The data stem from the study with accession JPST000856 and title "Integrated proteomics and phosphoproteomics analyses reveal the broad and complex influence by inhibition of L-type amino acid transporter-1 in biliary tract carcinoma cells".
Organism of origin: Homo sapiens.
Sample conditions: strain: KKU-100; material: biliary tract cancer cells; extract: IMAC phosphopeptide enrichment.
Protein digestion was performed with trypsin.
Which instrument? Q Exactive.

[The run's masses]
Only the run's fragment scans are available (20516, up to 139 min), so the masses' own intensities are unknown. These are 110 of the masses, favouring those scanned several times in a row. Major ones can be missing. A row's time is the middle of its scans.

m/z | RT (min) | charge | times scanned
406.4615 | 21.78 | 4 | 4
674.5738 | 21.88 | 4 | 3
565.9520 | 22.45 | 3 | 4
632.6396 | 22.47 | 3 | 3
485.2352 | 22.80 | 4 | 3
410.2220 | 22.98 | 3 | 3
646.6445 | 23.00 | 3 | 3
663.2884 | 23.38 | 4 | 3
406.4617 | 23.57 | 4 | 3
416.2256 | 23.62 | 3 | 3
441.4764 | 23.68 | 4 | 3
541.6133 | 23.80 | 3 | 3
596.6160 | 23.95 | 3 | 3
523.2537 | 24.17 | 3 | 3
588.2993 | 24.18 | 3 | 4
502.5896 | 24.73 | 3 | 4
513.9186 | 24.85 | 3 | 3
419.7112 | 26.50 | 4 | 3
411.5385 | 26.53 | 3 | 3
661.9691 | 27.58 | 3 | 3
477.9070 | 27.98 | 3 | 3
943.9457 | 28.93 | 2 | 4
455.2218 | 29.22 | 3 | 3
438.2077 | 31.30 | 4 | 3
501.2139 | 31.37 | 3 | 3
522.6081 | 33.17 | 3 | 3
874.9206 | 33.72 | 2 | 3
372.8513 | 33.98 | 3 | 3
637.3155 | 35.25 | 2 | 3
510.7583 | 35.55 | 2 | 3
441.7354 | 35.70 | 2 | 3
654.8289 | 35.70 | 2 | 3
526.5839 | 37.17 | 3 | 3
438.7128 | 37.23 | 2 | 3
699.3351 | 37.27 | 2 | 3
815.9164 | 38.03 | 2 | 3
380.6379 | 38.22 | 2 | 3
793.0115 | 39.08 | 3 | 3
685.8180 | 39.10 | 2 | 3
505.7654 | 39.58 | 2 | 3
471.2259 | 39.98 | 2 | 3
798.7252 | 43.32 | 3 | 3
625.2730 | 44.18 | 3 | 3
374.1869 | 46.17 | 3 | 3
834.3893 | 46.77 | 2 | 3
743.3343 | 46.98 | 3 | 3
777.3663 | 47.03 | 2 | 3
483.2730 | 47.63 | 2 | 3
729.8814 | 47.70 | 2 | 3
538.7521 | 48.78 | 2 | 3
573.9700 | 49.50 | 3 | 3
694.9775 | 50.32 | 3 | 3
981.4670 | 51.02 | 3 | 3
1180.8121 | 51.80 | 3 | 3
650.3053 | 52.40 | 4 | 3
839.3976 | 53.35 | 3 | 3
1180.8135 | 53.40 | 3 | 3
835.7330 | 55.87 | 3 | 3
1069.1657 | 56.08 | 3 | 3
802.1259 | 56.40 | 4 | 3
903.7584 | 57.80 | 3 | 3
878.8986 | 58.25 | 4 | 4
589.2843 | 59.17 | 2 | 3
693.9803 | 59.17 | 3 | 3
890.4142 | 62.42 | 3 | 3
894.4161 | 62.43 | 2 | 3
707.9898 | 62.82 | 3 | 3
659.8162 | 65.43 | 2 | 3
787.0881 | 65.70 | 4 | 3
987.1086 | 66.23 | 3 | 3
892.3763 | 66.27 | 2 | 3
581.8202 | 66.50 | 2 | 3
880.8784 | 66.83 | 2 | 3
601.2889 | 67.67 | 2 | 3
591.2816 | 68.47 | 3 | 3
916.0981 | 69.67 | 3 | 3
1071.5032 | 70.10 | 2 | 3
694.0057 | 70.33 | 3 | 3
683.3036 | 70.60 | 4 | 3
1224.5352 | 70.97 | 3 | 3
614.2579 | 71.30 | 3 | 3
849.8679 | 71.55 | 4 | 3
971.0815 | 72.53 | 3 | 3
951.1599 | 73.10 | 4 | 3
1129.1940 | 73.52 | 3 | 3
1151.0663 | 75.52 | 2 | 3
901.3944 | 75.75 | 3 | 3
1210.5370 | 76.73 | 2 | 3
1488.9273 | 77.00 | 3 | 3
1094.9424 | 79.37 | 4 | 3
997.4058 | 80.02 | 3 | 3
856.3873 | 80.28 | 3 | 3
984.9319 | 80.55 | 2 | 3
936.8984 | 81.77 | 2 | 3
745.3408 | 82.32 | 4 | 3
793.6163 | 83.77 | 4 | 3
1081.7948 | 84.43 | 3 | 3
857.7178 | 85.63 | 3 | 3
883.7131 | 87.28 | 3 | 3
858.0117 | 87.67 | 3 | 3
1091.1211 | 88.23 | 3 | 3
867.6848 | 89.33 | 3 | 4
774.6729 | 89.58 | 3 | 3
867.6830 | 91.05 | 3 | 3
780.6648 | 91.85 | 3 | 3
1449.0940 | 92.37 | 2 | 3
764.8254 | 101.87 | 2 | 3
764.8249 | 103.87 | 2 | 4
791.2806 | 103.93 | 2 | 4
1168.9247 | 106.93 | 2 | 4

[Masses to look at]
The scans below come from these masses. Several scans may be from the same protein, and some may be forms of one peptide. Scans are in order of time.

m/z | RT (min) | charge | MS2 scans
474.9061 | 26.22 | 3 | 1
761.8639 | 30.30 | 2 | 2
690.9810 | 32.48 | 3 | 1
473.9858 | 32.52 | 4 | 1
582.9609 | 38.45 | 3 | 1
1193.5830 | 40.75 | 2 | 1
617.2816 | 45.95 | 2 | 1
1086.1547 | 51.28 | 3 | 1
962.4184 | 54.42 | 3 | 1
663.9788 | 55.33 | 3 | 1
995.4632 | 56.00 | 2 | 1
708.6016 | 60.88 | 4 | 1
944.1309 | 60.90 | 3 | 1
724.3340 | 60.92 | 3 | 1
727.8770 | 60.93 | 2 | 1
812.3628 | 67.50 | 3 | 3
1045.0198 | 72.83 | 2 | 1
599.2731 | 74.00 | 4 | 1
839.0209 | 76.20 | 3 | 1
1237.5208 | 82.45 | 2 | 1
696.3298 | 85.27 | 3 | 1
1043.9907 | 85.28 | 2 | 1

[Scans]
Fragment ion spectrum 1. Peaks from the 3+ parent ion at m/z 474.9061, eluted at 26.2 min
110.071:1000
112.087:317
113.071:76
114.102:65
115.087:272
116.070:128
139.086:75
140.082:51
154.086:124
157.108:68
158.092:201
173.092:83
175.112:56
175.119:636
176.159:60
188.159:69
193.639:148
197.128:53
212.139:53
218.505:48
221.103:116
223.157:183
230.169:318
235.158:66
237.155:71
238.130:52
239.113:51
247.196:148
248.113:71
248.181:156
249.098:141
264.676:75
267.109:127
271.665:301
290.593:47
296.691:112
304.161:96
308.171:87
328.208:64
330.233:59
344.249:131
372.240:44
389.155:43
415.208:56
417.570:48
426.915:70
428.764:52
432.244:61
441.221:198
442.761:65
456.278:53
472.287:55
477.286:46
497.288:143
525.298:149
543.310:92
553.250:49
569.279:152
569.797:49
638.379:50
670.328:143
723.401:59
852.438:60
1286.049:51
Matched peaks: {"175.119": "y1", "304.161": "y2", "441.221": "y3", "569.279": "y4", "670.328": "y5", "193.639": "b1++", "237.155": "b2++", "157.108": "y1-H2O", "158.092": "y1-NH3", "852.438": "y7-H3PO4", "456.278": "b2-NH3", "271.665": "b3-H3PO4++", "328.208": "b4-H3PO4++", "442.761": "b6-H3PO4++", "239.113": "int HE-CO", "249.098": "int HE-H2O", "267.109": "int HE", "110.071": "imm(H)", "112.087": "imm(R-NH3)", "230.169": "tag ion"}
Best hit: [+229.1629]-RSS[+79.9663]LTQHER [95%]
Source protein: Zinc finger protein 90 homolog (ZFP90, Q8TF47)

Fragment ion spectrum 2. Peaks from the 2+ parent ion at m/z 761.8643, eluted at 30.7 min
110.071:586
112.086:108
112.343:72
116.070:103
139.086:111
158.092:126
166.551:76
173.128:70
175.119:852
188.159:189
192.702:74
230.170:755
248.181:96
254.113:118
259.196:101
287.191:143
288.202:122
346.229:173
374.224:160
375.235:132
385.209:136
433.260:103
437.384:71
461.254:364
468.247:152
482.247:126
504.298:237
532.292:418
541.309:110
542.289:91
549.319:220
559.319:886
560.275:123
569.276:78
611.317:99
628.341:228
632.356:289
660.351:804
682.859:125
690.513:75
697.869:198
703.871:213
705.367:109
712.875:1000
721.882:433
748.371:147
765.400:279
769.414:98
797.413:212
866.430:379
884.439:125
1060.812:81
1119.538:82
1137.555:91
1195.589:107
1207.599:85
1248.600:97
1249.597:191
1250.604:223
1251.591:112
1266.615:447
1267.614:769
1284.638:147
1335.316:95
Matched peaks: {"175.119": "y1", "288.202": "y2", "375.235": "y3", "559.319": "y5", "287.191": "b1", "374.224": "b2", "461.254": "b3", "532.292": "b4", "660.351": "b5", "797.413": "b6", "158.092": "y1-NH3", "541.309": "y5-H2O", "542.289": "y5-NH3", "628.341": "y6-H3PO4", "765.400": "y7-H3PO4", "866.430": "b7-H3PO4", "482.247": "b8-H3PO4++", "1137.555": "b10-H3PO4", "569.276": "b10-H3PO4++", "259.196": "a1", "346.229": "a2", "433.260": "a3", "504.298": "a4", "632.356": "a5", "769.414": "a6", "712.875": "prec-H3PO4++", "385.209": "int PSSL", "110.071": "imm(H)", "112.086": "imm(R-NH3)", "230.170": "tag ion"}
Best hit: [+229.1629]-GSSAQHS[+79.9663]PSSLR [95%]
Source protein: Endonuclease/exonuclease/phosphatase family domain-containing protein 1 (EEPD1, Q7L9B9)

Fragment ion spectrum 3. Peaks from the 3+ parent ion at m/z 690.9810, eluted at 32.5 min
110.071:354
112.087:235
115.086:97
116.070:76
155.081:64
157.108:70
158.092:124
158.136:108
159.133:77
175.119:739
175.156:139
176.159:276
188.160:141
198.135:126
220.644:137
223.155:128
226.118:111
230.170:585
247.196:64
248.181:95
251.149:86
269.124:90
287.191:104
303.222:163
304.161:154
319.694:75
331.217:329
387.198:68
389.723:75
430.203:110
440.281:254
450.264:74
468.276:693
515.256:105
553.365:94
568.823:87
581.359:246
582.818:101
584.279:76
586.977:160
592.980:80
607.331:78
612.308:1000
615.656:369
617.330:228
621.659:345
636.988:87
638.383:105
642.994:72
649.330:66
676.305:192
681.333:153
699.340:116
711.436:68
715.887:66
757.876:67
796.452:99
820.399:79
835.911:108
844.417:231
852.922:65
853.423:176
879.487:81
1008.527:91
Matched peaks: {"175.119": "y1", "304.161": "y2", "676.305": "y6", "331.217": "b1", "468.276": "b2", "581.359": "b3", "638.383": "b4", "319.694": "b4++", "796.452": "b6", "157.108": "y1-H2O", "158.092": "y1-NH3", "387.198": "y3-CH4SO", "515.256": "y5-CH4SO", "612.308": "y6-CH4SO", "450.264": "b2-H2O", "389.723": "b6-H2O++", "879.487": "b7-CH4SO", "1008.527": "b8-CH4SO", "649.330": "b10-H3PO4++", "303.222": "a1", "440.281": "a2", "553.365": "a3", "226.118": "int PGA", "110.071": "imm(H)", "112.087": "imm(R-NH3)", "230.170": "tag ion"}
Best hit: [+229.1629]-THLGTGM[+15.9949]ERS[+79.9663]PGAM[+15.9949]ER [85%]; else [+229.1629]-THLGT[+79.9663]GM[+15.9949]ERSPGAM[+15.9949]ER [15%]
The doubt is over which residue is modified.
Source protein: Focal adhesion kinase 1 (PTK2, Q05397)

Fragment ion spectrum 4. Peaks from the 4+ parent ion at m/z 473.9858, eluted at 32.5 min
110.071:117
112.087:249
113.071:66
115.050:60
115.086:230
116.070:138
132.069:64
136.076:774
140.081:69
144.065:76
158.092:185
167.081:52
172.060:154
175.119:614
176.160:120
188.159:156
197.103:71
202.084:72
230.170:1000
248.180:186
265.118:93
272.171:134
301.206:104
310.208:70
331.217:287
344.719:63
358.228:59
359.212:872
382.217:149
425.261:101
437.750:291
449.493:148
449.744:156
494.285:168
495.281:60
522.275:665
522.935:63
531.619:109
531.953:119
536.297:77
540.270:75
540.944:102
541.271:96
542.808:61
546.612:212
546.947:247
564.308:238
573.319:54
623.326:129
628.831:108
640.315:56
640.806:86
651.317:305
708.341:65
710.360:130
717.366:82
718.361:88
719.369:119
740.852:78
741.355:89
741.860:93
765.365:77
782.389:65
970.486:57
Matched peaks: {"175.119": "y1", "310.208": "y3++", "359.212": "b1", "522.275": "b2", "651.317": "b3", "708.341": "b4", "765.365": "b5", "158.092": "y1-NH3", "344.719": "y4-H3PO4++", "437.750": "y6-H3PO4++", "331.217": "a1", "494.285": "a2", "623.326": "a3", "449.493": "prec-H3PO4++++", "115.050": "int GG", "112.087": "imm(R-NH3)", "136.076": "imm(Y)", "230.170": "tag ion", "449.744": "prec-H3PO4++++ iso1"}
Best hit: [+229.1629]-EYEGGRGES[+79.9663]SK[+229.1629]R [75%]; else [+229.1629]-EYEGGRGESS[+79.9663]K[+229.1629]R [20%]
The doubt is over which residue is modified.
Source protein: FACT complex subunit SSRP1 (SSRP1, Q08945)

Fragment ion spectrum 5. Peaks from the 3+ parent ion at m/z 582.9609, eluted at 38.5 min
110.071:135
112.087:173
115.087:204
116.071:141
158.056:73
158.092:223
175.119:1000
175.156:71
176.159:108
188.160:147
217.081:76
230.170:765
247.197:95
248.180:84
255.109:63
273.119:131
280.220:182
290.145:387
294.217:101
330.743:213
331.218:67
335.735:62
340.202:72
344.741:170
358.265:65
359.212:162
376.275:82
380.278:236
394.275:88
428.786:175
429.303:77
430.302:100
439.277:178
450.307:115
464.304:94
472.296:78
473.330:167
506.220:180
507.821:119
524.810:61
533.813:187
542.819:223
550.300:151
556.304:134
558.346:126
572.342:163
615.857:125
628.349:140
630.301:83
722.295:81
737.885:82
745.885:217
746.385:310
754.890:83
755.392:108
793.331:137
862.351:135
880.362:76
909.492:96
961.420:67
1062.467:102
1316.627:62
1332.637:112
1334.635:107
Matched peaks: {"175.119": "y1", "290.145": "y2", "506.220": "y4", "722.295": "y6", "793.331": "y7", "294.217": "b1++", "344.741": "b2++", "394.275": "b3++", "158.092": "y1-NH3", "273.119": "y2-NH3", "862.351": "y8-H3PO4", "961.420": "y9-H3PO4", "1062.467": "y10-H3PO4", "335.735": "b2-H2O++", "428.786": "b4-H3PO4++", "464.304": "b5-H3PO4++", "507.821": "b6-H3PO4++", "572.342": "b7-H3PO4++", "615.857": "b8-H3PO4++", "737.885": "b10-H3PO4++", "550.300": "prec-H3PO4+++", "112.087": "imm(R-NH3)", "230.170": "tag ion"}
Best hit: [+229.1629]-K[+229.1629]TVS[+79.9663]ASESEDR [98%]
Source protein: Cell cycle progression protein 1 (CCPG1, Q9ULG6)

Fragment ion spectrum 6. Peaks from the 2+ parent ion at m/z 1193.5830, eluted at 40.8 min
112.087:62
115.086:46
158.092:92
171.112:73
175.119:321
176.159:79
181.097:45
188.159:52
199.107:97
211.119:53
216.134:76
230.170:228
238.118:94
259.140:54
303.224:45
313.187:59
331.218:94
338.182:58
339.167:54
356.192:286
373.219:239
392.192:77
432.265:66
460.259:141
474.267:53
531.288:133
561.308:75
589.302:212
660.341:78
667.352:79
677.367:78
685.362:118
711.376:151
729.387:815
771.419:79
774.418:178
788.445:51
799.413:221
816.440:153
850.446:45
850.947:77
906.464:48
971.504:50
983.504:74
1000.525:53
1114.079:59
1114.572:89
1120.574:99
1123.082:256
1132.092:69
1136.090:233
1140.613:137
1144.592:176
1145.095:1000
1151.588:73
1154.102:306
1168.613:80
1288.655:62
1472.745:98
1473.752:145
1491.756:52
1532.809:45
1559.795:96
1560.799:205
Matched peaks: {"175.119": "y1", "373.219": "y3", "474.267": "y4", "531.288": "y5", "729.387": "y7", "331.218": "b1", "460.259": "b2", "589.302": "b3", "660.341": "b4", "816.440": "b5", "1000.525": "b7", "1168.613": "b9", "158.092": "y1-NH3", "259.140": "y2-NH3", "356.192": "y3-NH3", "711.376": "y7-H2O", "1120.574": "y12-H3PO4", "1288.655": "y14-H3PO4", "1472.745": "y16-H3PO4", "850.446": "y18-H3PO4++", "799.413": "b5-NH3", "983.504": "b7-NH3", "1151.588": "b9-NH3", "1559.795": "b14-H3PO4", "303.224": "a1", "432.265": "a2", "561.308": "a3", "788.445": "a5", "1140.613": "a9", "1144.592": "prec-H3PO4++", "171.112": "int PT-CO", "181.097": "int PT-H2O", "199.107": "int PT", "112.087": "imm(R-NH3)", "230.170": "tag ion", "850.947": "y18-H3PO4++ iso1", "1473.752": "y16-H3PO4 iso1"}
Best hit: [+229.1629]-TEEARPSPAPGPGT[+79.9663]PTGTPTR [99%]
Source protein: TBC1 domain family member 10B (TBC1D10B, Q4KMP7)

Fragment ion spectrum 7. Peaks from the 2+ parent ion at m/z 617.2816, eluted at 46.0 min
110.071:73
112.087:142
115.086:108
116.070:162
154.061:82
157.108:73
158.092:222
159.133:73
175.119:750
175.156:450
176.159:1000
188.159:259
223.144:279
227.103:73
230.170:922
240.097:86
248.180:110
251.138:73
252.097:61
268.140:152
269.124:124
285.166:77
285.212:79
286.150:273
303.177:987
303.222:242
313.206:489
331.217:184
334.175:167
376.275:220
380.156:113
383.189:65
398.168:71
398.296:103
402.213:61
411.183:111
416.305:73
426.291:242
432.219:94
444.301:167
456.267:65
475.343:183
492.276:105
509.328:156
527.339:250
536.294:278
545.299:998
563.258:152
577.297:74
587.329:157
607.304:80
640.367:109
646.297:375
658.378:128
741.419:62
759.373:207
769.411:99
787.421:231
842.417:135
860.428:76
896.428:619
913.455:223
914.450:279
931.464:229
Matched peaks: {"175.119": "y1", "303.177": "y2", "432.219": "y3", "563.258": "y4", "411.183": "b1", "157.108": "y1-H2O", "158.092": "y1-NH3", "285.166": "y2-H2O", "286.150": "y2-NH3", "646.297": "y5-CH4SO", "426.291": "b2-H3PO4", "607.304": "b3-CH4SO", "383.189": "a1", "112.087": "imm(R-NH3)", "230.170": "tag ion"}
Best hit: [+229.1629]-T[+79.9663]LM[+15.9949]MEQR [95%]
Source protein: Solute carrier family 12 member 7 (SLC12A7, Q9Y666) (or a close relative)

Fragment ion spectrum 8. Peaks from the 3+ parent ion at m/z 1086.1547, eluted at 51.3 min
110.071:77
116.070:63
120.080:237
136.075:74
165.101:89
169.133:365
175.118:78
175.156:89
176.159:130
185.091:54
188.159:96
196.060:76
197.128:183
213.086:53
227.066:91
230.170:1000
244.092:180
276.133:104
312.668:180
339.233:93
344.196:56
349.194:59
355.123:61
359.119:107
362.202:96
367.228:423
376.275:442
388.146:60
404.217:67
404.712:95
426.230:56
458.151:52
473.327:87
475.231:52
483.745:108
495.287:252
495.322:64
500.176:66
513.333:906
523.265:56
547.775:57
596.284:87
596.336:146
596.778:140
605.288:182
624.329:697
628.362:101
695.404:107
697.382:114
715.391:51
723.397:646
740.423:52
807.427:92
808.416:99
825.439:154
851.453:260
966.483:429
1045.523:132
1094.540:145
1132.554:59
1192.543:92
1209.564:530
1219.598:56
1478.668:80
Matched peaks: {"376.275": "y1", "513.333": "y2", "628.362": "y3", "367.228": "b1", "495.287": "b2", "624.329": "b3", "312.668": "b3++", "723.397": "b4", "362.202": "b4++", "851.453": "b5", "426.230": "b5++", "966.483": "b6", "483.745": "b6++", "1094.540": "b7", "547.775": "b7++", "1209.564": "b8", "605.288": "b8++", "495.322": "y2-H2O", "697.382": "y4-H3PO4", "349.194": "y4-H3PO4++", "825.439": "y5-H3PO4", "1045.523": "y7-H3PO4", "523.265": "y7-H3PO4++", "1132.554": "y8-H3PO4", "1219.598": "y9-H3PO4", "1478.668": "y12-H3PO4", "475.231": "b6-NH3++", "1192.543": "b8-NH3", "596.284": "b8-H2O++", "596.778": "b8-NH3++", "339.233": "a1", "596.336": "a3", "695.404": "a4", "169.133": "int PV-CO", "185.091": "int DP-CO", "197.128": "int PV", "213.086": "int DP", "244.092": "int QD", "276.133": "int FQ", "344.196": "int PVF", "359.119": "int DQD", "388.146": "int QGSD", "110.071": "imm(H)", "120.080": "imm(F)", "136.075": "imm(Y)", "230.170": "tag ion"}
Best hit: [+229.1629]-HQEVQDQDPVFQGSDSSGYQS[+79.9663]DHK[+229.1629] [99%]
Source protein: DNA-directed RNA polymerase I subunit RPA43 (POLR1F, Q3B726)

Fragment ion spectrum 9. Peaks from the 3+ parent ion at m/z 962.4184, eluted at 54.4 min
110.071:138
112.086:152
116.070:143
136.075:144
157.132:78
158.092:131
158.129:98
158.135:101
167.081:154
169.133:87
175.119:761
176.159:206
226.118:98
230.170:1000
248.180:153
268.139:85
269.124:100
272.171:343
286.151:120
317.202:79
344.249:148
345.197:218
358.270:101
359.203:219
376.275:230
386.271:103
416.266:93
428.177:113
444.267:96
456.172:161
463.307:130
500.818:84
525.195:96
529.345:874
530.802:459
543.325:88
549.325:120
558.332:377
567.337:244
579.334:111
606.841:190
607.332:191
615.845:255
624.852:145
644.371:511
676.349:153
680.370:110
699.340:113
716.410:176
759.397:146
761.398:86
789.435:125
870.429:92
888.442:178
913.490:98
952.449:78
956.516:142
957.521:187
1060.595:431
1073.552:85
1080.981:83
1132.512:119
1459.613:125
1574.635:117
Matched peaks: {"175.119": "y1", "416.266": "y3", "529.345": "y4", "644.371": "y5", "759.397": "y6", "888.442": "y7", "1132.512": "y9", "386.271": "b1", "158.092": "y1-NH3", "286.151": "y2-NH3", "870.429": "y7-H2O", "1459.613": "y12-H3PO4", "1574.635": "y13-H3PO4", "500.818": "b5-H3PO4++", "558.332": "b6-H3PO4++", "615.845": "b7-H3PO4++", "680.370": "b8-H3PO4++", "112.086": "imm(R-NH3)", "230.170": "tag ion"}
Best hit: [+229.1629]-RK[+229.1629]TSS[+79.9663]DDES[+79.9663]EEDEDDLLQR [55%]; else [+229.1629]-RK[+229.1629]TS[+79.9663]SDDES[+79.9663]EEDEDDLLQR [20%]; else [+229.1629]-RK[+229.1629]T[+79.9663]SSDDES[+79.9663]EEDEDDLLQR [20%]
The doubt is over which residue is modified.
Source protein: U3 small nucleolar RNA-associated protein 18 homolog (UTP18, Q9Y5J1)

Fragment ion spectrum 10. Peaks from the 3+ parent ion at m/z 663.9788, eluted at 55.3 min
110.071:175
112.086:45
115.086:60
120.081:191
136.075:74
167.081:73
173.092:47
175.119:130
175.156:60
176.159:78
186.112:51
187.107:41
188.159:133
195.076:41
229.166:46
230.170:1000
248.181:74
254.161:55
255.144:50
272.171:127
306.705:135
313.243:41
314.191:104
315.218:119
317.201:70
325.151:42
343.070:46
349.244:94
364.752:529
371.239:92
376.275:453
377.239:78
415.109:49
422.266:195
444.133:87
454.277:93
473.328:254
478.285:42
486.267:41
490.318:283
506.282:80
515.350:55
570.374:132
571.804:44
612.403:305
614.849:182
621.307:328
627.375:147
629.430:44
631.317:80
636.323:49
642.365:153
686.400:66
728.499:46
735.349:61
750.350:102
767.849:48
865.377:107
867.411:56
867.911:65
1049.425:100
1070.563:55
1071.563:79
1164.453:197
Matched peaks: {"376.275": "y1", "629.430": "y3", "315.218": "y3++", "728.499": "y4", "364.752": "y4++", "422.266": "y5++", "377.239": "b1", "506.282": "b2", "621.307": "b3", "750.350": "b4", "865.377": "b5", "515.350": "y2-NH3", "612.403": "y3-NH3", "306.705": "y3-NH3++", "571.804": "y8-H3PO4++", "636.323": "y9-H3PO4++", "1049.425": "b7-H3PO4", "1164.453": "b8-H3PO4", "349.244": "a1", "478.285": "a2", "631.317": "prec-H3PO4+++", "254.161": "int PR", "112.086": "imm(R-NH3)", "120.081": "imm(F)", "230.170": "tag ion"}
Best hit: [+229.1629]-FEDEDS[+79.9663]DDVPRK[+229.1629] [99%]
Source protein: RNA-binding protein 25 (RBM25, P49756)

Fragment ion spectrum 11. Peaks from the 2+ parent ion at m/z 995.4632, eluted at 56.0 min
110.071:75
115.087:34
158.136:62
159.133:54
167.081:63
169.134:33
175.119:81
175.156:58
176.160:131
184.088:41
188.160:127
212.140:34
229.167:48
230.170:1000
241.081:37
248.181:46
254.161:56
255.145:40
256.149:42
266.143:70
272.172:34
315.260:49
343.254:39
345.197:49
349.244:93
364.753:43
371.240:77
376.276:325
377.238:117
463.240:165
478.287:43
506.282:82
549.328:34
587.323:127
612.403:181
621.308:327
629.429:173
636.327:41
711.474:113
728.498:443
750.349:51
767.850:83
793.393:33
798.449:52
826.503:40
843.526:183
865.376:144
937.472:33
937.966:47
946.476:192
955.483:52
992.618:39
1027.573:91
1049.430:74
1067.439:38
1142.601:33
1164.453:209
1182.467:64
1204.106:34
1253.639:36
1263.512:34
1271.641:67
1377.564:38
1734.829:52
The same neutral mass as scan 10, at another charge. The peaks in common include that scan's b1, b2, b3, b4, b5, y1, y3 and y4.
Matched peaks: {"376.276": "y1", "629.429": "y3", "728.498": "y4", "843.526": "y5", "377.238": "b1", "506.282": "b2", "621.308": "b3", "750.349": "b4", "865.376": "b5", "612.403": "y3-NH3", "711.474": "y4-NH3", "826.503": "y5-NH3", "1027.573": "y7-H3PO4", "1142.601": "y8-H3PO4", "1271.641": "y9-H3PO4", "636.327": "y9-H3PO4++", "1049.430": "b7-H3PO4", "1164.453": "b8-H3PO4", "1263.512": "b9-H3PO4", "349.244": "a1", "478.287": "a2", "946.476": "prec-H3PO4++", "254.161": "int PR", "230.170": "tag ion"}
Best hit: [+229.1629]-FEDEDS[+79.9663]DDVPRK[+229.1629] [99%]
Source protein: RNA-binding protein 25 (RBM25, P49756)

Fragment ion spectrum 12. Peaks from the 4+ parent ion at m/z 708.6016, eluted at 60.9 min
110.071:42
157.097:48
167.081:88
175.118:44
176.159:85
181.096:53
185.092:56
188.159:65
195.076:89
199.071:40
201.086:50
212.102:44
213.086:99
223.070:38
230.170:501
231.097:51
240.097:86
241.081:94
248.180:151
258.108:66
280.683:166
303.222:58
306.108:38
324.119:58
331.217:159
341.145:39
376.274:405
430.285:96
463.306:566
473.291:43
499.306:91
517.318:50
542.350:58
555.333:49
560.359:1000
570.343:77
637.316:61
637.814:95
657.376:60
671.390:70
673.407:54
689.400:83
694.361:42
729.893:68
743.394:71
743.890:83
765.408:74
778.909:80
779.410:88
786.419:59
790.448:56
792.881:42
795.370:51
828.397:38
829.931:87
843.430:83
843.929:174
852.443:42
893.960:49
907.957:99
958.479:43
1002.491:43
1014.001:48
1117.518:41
Matched peaks: {"376.274": "y1", "463.306": "y2", "560.359": "y3", "280.683": "y3++", "689.400": "y4", "790.448": "y5", "331.217": "b1", "430.285": "b2", "517.318": "b3", "542.350": "y3-H2O", "671.390": "y4-H2O", "499.306": "b3-H2O", "570.343": "b4-H2O", "657.376": "b5-H3PO4", "786.419": "b6-H3PO4", "1002.491": "b8-H3PO4", "1117.518": "b9-H3PO4", "637.316": "b10-H3PO4++", "743.394": "b12-H3PO4++", "778.909": "b13-H3PO4++", "843.430": "b14-H3PO4++", "303.222": "a1", "157.097": "int PS-CO", "167.081": "int PS-H2O", "185.092": "int PS", "201.086": "int AE", "213.086": "int ET-H2O", "231.097": "int ET", "240.097": "int EQ-H2O", "258.108": "int EQ", "230.170": "tag ion", "637.814": "b10-H3PO4++ iso1", "743.890": "b12-H3PO4++ iso1", "779.410": "b13-H3PO4++ iso1", "843.929": "b14-H3PO4++ iso1"}
Best hit: [+229.1629]-TVSAS[+79.9663]ESEDRLVAEQETEPSK[+229.1629] via the M+1 peak [60%]; else [+229.1629]-TVS[+79.9663]ASESEDRLVAEQETEPSK[+229.1629] via the M+1 peak [20%]; else [+229.1629]-TVSASES[+79.9663]EDRLVAEQETEPSK[+229.1629] via the M+1 peak [10%]
The doubt is over which residue is modified.
Source protein: Cell cycle progression protein 1 (CCPG1, Q9ULG6)

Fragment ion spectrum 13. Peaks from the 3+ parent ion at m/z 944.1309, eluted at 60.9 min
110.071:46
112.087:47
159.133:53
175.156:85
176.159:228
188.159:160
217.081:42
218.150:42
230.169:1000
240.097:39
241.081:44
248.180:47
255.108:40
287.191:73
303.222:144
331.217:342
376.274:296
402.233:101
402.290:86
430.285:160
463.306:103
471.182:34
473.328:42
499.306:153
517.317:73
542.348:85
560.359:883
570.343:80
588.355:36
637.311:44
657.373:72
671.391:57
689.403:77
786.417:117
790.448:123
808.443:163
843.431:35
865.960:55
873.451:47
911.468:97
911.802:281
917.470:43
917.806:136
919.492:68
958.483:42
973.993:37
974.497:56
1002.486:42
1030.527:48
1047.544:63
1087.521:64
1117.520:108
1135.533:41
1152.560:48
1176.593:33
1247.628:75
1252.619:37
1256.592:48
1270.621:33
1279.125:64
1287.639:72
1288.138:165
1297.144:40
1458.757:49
Matched peaks: {"376.274": "y1", "463.306": "y2", "560.359": "y3", "689.403": "y4", "790.448": "y5", "919.492": "y6", "1047.544": "y7", "1176.593": "y8", "1247.628": "y9", "808.443": "y12++", "865.960": "y13++", "973.993": "y15++", "331.217": "b1", "430.285": "b2", "517.317": "b3", "588.355": "b4", "542.348": "y3-H2O", "671.391": "y4-H2O", "1030.527": "y7-NH3", "499.306": "b3-H2O", "570.343": "b4-H2O", "657.373": "b5-H3PO4", "786.417": "b6-H3PO4", "873.451": "b7-H3PO4", "1002.486": "b8-H3PO4", "1117.520": "b9-H3PO4", "637.311": "b10-H3PO4++", "843.431": "b14-H3PO4++", "303.222": "a1", "402.290": "a2", "911.468": "prec-H3PO4+++", "217.081": "int ES", "112.087": "imm(R-NH3)", "230.169": "tag ion", "911.802": "prec-H3PO4+++ iso1", "974.497": "y15++ iso1"}
Best hit: [+229.1629]-TVSAS[+79.9663]ESEDRLVAEQETEPSK[+229.1629] [95%]
Source protein: Cell cycle progression protein 1 (CCPG1, Q9ULG6)

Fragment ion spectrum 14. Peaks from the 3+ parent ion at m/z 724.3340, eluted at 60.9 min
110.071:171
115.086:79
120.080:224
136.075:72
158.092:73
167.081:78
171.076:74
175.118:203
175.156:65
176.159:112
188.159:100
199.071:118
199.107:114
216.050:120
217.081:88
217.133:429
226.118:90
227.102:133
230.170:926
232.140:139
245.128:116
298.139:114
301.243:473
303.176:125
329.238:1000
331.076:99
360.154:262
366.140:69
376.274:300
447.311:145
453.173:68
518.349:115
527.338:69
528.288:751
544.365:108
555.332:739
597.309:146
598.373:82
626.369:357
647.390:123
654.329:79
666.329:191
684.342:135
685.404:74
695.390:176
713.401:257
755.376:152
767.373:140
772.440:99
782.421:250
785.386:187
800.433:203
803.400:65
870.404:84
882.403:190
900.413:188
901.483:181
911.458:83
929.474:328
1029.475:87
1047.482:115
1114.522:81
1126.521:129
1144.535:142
Matched peaks: {"175.118": "y1", "232.140": "y2", "303.176": "y3", "528.288": "y5", "329.238": "b1", "555.332": "b3", "626.369": "b4", "713.401": "b5", "800.433": "b6", "929.474": "b7", "158.092": "y1-NH3", "597.309": "y6-H3PO4", "684.342": "y7-H3PO4", "785.386": "y8-H3PO4", "900.413": "y9-H3PO4", "1047.482": "y10-H3PO4", "1144.535": "y11-H3PO4", "695.390": "b5-H2O", "782.421": "b6-H2O", "911.458": "b7-H2O", "301.243": "a1", "527.338": "a3", "598.373": "a4", "685.404": "a5", "772.440": "a6", "901.483": "a7", "199.071": "int SE-H2O", "199.107": "int PE-CO", "217.081": "int SE", "217.133": "int PF-CO", "226.118": "int PQ", "227.102": "int PE", "245.128": "int PF", "298.139": "int PEA", "360.154": "int PFD", "120.080": "imm(F)", "230.170": "tag ion"}
Best hit: [+229.1629]-VPEASSEPFDTSS[+79.9663]PQAGR [95%]
Source protein: Zinc fingers and homeoboxes protein 3 (ZHX3, Q9H4I2)

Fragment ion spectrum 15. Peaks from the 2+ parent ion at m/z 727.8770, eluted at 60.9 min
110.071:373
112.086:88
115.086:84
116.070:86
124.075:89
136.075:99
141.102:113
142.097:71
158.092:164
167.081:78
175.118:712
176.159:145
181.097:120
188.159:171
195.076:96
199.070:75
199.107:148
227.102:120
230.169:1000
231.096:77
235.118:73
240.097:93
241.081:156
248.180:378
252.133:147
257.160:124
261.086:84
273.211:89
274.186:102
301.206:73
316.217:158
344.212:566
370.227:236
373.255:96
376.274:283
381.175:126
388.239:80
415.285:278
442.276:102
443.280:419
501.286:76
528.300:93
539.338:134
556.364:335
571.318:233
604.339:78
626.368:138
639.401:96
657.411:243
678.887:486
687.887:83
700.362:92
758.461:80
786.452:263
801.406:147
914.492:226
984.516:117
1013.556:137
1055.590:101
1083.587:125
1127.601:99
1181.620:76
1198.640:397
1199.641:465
Matched peaks: {"175.118": "y1", "274.186": "y2", "373.255": "y3", "344.212": "b1", "443.280": "b2", "556.364": "b3", "657.411": "b4", "786.452": "b5", "158.092": "y1-NH3", "257.160": "y2-NH3", "442.276": "y4-H3PO4", "571.318": "y5-H3PO4", "700.362": "y6-H3PO4", "801.406": "y7-H3PO4", "914.492": "y8-H3PO4", "1013.556": "y9-H3PO4", "539.338": "b3-NH3", "639.401": "b4-H2O", "984.516": "b7-H3PO4", "1083.587": "b8-H3PO4", "316.217": "a1", "415.285": "a2", "758.461": "a5", "678.887": "prec-H3PO4++", "231.096": "int TE", "112.086": "imm(R-NH3)", "230.169": "tag ion"}
Best hit: [+229.1629]-NVLTEES[+79.9663]VVR [99%]
Source protein: C5a anaphylatoxin chemotactic receptor 1 (C5AR1, P21730)

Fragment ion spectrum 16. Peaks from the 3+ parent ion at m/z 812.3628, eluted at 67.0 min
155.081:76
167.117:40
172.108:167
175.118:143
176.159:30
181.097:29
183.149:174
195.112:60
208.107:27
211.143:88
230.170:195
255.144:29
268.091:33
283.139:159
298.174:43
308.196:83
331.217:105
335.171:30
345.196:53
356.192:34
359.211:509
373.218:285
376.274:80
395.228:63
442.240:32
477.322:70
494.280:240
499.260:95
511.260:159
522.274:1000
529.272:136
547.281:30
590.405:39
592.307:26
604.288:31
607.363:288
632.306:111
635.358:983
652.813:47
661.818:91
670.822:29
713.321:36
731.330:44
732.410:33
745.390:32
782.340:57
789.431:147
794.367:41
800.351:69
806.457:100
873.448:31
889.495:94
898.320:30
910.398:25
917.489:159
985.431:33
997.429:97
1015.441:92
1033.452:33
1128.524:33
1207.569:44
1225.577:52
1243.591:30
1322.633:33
Matched peaks: {"175.118": "y1", "373.218": "y3", "359.211": "b1", "522.274": "b2", "635.358": "b3", "732.410": "b4", "789.431": "b5", "917.489": "b6", "356.192": "y3-NH3", "442.240": "y4-H3PO4", "529.272": "y5-H3PO4", "731.330": "y7-H3PO4", "898.320": "y8-H3PO4", "331.217": "a1", "494.280": "a2", "607.363": "a3", "889.495": "a6", "155.081": "int PG", "167.117": "int PP-CO", "183.149": "int IP-CO", "195.112": "int PP", "211.143": "int IP", "283.139": "int PGQ", "298.174": "int PLS", "308.196": "int PPL", "395.228": "int PPLS", "230.170": "tag ion"}
Best hit: [+229.1629]-EYIPGQPPLSQS[+79.9663]SDSS[+79.9663]PTR [70%]; else [+229.1629]-EYIPGQPPLS[+79.9663]QSSDSS[+79.9663]PTR [15%]; else [+229.1629]-EYIPGQPPLSQS[+79.9663]S[+79.9663]DSSPTR [5%]
The doubt is over which residue is modified.
Source protein: Bifunctional glutamate/proline--tRNA ligase (EPRS1, P07814)

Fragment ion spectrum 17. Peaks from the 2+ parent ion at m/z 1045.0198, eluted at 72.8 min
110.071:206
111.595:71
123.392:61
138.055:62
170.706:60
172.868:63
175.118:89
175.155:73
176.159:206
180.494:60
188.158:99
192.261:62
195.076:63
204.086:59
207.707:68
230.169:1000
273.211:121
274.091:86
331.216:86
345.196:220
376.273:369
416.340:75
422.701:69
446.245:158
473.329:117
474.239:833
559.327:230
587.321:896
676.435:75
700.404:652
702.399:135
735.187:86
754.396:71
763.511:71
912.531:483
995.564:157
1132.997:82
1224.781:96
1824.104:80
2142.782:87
Matched peaks: {"376.273": "y1", "345.196": "b1", "474.239": "b2", "587.321": "b3", "700.404": "b4", "702.399": "y4-H3PO4", "912.531": "y6-H3PO4", "446.245": "a2", "559.327": "a3", "230.169": "tag ion"}
Best hit: [+229.1629]-DEILPTT[+79.9663]PIS[+79.9663]EQK[+229.1629] [75%]; else [+229.1629]-DEILPT[+79.9663]TPIS[+79.9663]EQK[+229.1629] [20%]
The doubt is over which residue is modified.
Source protein: Small ribosomal subunit protein uS3 (RPS3, P23396)

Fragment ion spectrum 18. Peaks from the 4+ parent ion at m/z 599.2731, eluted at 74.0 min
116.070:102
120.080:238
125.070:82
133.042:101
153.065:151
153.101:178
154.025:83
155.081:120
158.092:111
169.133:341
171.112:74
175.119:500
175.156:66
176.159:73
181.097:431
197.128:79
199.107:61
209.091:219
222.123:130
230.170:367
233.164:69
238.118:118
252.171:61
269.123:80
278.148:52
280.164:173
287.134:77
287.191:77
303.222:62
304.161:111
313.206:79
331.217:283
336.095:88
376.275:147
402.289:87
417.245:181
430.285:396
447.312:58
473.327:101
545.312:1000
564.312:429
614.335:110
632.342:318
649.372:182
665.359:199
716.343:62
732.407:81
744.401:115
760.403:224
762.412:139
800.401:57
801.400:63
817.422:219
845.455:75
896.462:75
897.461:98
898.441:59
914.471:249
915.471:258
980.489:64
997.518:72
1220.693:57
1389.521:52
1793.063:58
Matched peaks: {"175.119": "y1", "304.161": "y2", "417.245": "y3", "564.312": "y4", "665.359": "y5", "762.412": "y6", "331.217": "b1", "430.285": "b2", "545.312": "b3", "632.342": "b4", "760.403": "b5", "817.422": "b6", "914.471": "b7", "158.092": "y1-NH3", "287.134": "y2-NH3", "744.401": "y6-H2O", "845.455": "y7-H3PO4", "614.335": "b4-H2O", "800.401": "b6-NH3", "896.462": "b7-H2O", "997.518": "b8-H3PO4", "303.222": "a1", "402.289": "a2", "732.407": "a5", "155.081": "int GP", "169.133": "int PV-CO", "171.112": "int PT-CO", "181.097": "int PT-H2O", "197.128": "int PV", "199.107": "int PT", "336.095": "int GPT[+79.9663]", "120.080": "imm(F)", "133.042": "imm(C(cam))", "230.170": "tag ion", "915.471": "b7 iso1"}
Best hit: [+229.1629]-TVDSQGPT[+79.9663]PVC[+57.0215]T[+79.9663]PTFLER [99%]
Source protein: MKI67 FHA domain-interacting nucleolar phosphoprotein (NIFK, Q9BYG3)

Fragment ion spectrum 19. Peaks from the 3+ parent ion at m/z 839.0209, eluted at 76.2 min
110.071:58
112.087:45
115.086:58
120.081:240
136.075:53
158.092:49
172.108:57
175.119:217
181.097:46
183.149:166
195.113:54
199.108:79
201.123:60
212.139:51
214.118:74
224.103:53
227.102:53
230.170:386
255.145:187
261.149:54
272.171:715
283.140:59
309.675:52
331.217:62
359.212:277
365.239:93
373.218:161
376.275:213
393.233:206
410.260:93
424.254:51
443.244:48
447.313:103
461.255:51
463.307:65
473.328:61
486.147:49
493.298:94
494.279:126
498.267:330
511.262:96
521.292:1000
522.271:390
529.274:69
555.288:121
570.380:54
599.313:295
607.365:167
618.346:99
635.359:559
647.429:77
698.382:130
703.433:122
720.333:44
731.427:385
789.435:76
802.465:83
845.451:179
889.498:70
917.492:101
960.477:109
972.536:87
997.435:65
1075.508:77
Matched peaks: {"175.119": "y1", "373.218": "y3", "359.212": "b1", "522.271": "b2", "635.359": "b3", "789.435": "b5", "917.492": "b6", "158.092": "y1-NH3", "529.274": "y5-H3PO4", "331.217": "a1", "494.279": "a2", "607.365": "a3", "889.498": "a6", "283.140": "int PGQ", "112.087": "imm(R-NH3)", "136.075": "imm(Y)", "230.170": "tag ion"}
Best hit: [+229.1629]-EYIPGQPPLSQS[+79.9663]S[+79.9663]DSS[+79.9663]PTR [20%]; else [+229.1629]-EYIPGQPPLS[+79.9663]QS[+79.9663]SDSS[+79.9663]PTR [10%]; else [+229.1629]-EYIPGQPPLS[+79.9663]QSS[+79.9663]DSS[+79.9663]PTR [10%]; else [+229.1629]-EYIPGQPPLSQS[+79.9663]S[+79.9663]DS[+79.9663]SPTR [5%]; else anything else [55%]
The doubt is over which residue is modified.
Source protein: Bifunctional glutamate/proline--tRNA ligase (EPRS1, P07814), if the peptide is right

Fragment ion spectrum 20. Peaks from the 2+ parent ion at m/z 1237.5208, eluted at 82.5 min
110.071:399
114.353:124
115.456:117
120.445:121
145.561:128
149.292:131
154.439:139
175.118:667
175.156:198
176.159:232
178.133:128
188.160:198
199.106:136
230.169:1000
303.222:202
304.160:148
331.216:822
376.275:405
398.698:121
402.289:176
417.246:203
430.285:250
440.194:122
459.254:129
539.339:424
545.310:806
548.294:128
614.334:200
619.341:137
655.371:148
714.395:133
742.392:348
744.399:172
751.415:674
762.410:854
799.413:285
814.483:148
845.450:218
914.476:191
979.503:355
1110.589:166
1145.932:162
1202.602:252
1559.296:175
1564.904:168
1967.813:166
Relative to scan 18, this peptide measures about 79.96 Da heavier. The peaks in common include that scan's b1, b2, b3, y1, y2, y3 and y6.
Matched peaks: {"175.118": "y1", "304.160": "y2", "417.246": "y3", "762.410": "y6", "331.216": "b1", "430.285": "b2", "545.310": "b3", "744.399": "y6-H2O", "845.450": "y7-H3PO4", "614.334": "b4-H3PO4", "742.392": "b5-H3PO4", "799.413": "b6-H3PO4", "303.222": "a1", "402.289": "a2", "199.106": "int PT", "230.169": "tag ion"}
Best hit: [+229.1629]-TVDS[+79.9663]QGPT[+79.9663]PVC[+57.0215]T[+79.9663]PTFLER [95%]
Source protein: MKI67 FHA domain-interacting nucleolar phosphoprotein (NIFK, Q9BYG3)

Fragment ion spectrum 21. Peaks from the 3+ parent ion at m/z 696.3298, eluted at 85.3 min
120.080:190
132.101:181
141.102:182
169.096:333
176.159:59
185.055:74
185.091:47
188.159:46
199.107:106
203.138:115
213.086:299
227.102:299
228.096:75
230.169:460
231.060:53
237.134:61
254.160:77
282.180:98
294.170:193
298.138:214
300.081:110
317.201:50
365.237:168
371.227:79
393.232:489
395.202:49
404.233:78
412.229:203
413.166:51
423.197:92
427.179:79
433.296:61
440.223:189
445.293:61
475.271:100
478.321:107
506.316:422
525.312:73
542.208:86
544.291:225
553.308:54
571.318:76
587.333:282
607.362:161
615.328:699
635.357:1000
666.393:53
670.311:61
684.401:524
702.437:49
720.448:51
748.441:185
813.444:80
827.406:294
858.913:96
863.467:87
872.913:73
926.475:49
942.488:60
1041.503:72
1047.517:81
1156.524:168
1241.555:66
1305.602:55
Matched peaks: {"132.101": "y1", "684.401": "y6", "813.444": "y7", "942.488": "y8", "393.232": "b1", "506.316": "b2", "635.357": "b3", "748.441": "b4", "863.467": "b5", "666.393": "y6-H2O", "1241.555": "y11-H3PO4", "1047.517": "b7-H3PO4", "1305.602": "b9-H3PO4", "872.913": "b13-H3PO4++", "365.237": "a1", "478.321": "a2", "607.362": "a3", "720.448": "a4", "440.223": "int EPRG", "553.308": "int PRGEL", "230.169": "tag ion"}
Best hit: [+229.1629]-YIEIDS[+79.9663]DEEPRGELL [99%]
Source protein: Protein SDA1 homolog (SDAD1, Q9NVU7)

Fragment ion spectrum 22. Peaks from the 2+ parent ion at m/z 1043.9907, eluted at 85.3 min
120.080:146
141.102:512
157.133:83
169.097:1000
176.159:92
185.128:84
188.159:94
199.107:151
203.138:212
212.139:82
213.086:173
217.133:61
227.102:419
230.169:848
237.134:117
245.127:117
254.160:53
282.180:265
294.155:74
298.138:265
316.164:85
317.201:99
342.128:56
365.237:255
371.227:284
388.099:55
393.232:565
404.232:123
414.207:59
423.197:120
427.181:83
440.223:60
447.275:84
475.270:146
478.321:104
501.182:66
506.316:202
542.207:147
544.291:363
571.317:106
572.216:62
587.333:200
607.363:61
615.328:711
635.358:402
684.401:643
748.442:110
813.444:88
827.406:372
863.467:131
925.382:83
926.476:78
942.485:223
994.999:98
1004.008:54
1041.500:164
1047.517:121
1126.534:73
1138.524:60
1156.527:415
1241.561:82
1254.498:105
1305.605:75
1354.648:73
Same neutral mass as scan 21, at another charge and at about the same time. Shared peaks include scan 21's b1, b2, b3, b4, b5, y6, y7 and y8.
Matched peaks: {"684.401": "y6", "813.444": "y7", "942.485": "y8", "393.232": "b1", "506.316": "b2", "635.358": "b3", "748.442": "b4", "863.467": "b5", "1126.534": "y10-H3PO4", "1241.561": "y11-H3PO4", "1354.648": "y12-H3PO4", "1047.517": "b7-H3PO4", "1305.605": "b9-H3PO4", "365.237": "a1", "478.321": "a2", "607.363": "a3", "994.999": "prec-H3PO4++", "440.223": "int EPRG", "230.169": "tag ion"}
Best hit: [+229.1629]-YIEIDS[+79.9663]DEEPRGELL [98%]
Source protein: Protein SDA1 homolog (SDAD1, Q9NVU7)

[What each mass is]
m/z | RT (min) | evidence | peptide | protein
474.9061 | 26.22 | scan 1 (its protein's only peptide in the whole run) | [+229.1629]-RSS[+79.9663]LTQHER | ZFP90 (rests on one peptide)
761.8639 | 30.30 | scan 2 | [+229.1629]-GSSAQHS[+79.9663]PSSLR | EEPD1
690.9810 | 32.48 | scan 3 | [+229.1629]-THLGTGM[+15.9949]ERS[+79.9663]PGAM[+15.9949]ER (site uncertain) | PTK2
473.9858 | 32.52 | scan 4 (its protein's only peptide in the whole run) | [+229.1629]-EYEGGRGES[+79.9663]SK[+229.1629]R (site uncertain) | SSRP1 (rests on one peptide)
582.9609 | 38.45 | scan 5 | [+229.1629]-K[+229.1629]TVS[+79.9663]ASESEDR | CCPG1
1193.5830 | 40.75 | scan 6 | [+229.1629]-TEEARPSPAPGPGT[+79.9663]PTGTPTR | TBC1D10B
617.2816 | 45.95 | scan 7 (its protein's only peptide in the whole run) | [+229.1629]-T[+79.9663]LM[+15.9949]MEQR | SLC12A7 (or a close relative) (rests on one peptide)
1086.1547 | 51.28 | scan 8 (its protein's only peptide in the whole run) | [+229.1629]-HQEVQDQDPVFQGSDSSGYQS[+79.9663]DHK[+229.1629] | POLR1F (rests on one peptide)
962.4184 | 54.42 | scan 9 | [+229.1629]-RK[+229.1629]TSS[+79.9663]DDES[+79.9663]EEDEDDLLQR (site uncertain) | UTP18
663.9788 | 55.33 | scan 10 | [+229.1629]-FEDEDS[+79.9663]DDVPRK[+229.1629] | RBM25
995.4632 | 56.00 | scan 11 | [+229.1629]-FEDEDS[+79.9663]DDVPRK[+229.1629] | RBM25
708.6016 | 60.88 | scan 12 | [+229.1629]-TVSAS[+79.9663]ESEDRLVAEQETEPSK[+229.1629] via the M+1 peak (site uncertain) | CCPG1
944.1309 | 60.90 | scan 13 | [+229.1629]-TVSAS[+79.9663]ESEDRLVAEQETEPSK[+229.1629] | CCPG1
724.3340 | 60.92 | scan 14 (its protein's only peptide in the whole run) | [+229.1629]-VPEASSEPFDTSS[+79.9663]PQAGR | ZHX3 (rests on one peptide)
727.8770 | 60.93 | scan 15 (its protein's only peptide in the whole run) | [+229.1629]-NVLTEES[+79.9663]VVR | C5AR1 (rests on one peptide)
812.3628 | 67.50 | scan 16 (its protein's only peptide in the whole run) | [+229.1629]-EYIPGQPPLSQS[+79.9663]SDSS[+79.9663]PTR (site uncertain) | EPRS1 (rests on one peptide)
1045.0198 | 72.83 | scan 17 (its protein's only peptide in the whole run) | [+229.1629]-DEILPTT[+79.9663]PIS[+79.9663]EQK[+229.1629] (site uncertain) | RPS3 (rests on one peptide)
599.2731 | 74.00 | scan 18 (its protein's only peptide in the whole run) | [+229.1629]-TVDSQGPT[+79.9663]PVC[+57.0215]T[+79.9663]PTFLER | NIFK (rests on one peptide)
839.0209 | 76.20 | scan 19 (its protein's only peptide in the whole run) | [+229.1629]-EYIPGQPPLSQS[+79.9663]S[+79.9663]DSS[+79.9663]PTR (only a guess) | EPRS1, if the peptide is right (rests on one peptide)
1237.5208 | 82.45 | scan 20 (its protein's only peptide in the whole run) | [+229.1629]-TVDS[+79.9663]QGPT[+79.9663]PVC[+57.0215]T[+79.9663]PTFLER | NIFK (rests on one peptide)
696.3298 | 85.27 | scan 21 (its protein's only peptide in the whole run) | [+229.1629]-YIEIDS[+79.9663]DEEPRGELL | SDAD1 (rests on one peptide)
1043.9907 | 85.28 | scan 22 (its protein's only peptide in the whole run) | [+229.1629]-YIEIDS[+79.9663]DEEPRGELL | SDAD1 (rests on one peptide)

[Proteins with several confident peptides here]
- Scans 5, 12 and 13: 2 peptides of Cell cycle progression protein 1 (CCPG1, Q9ULG6). These scans cover residues 183-204 of its 757 residues.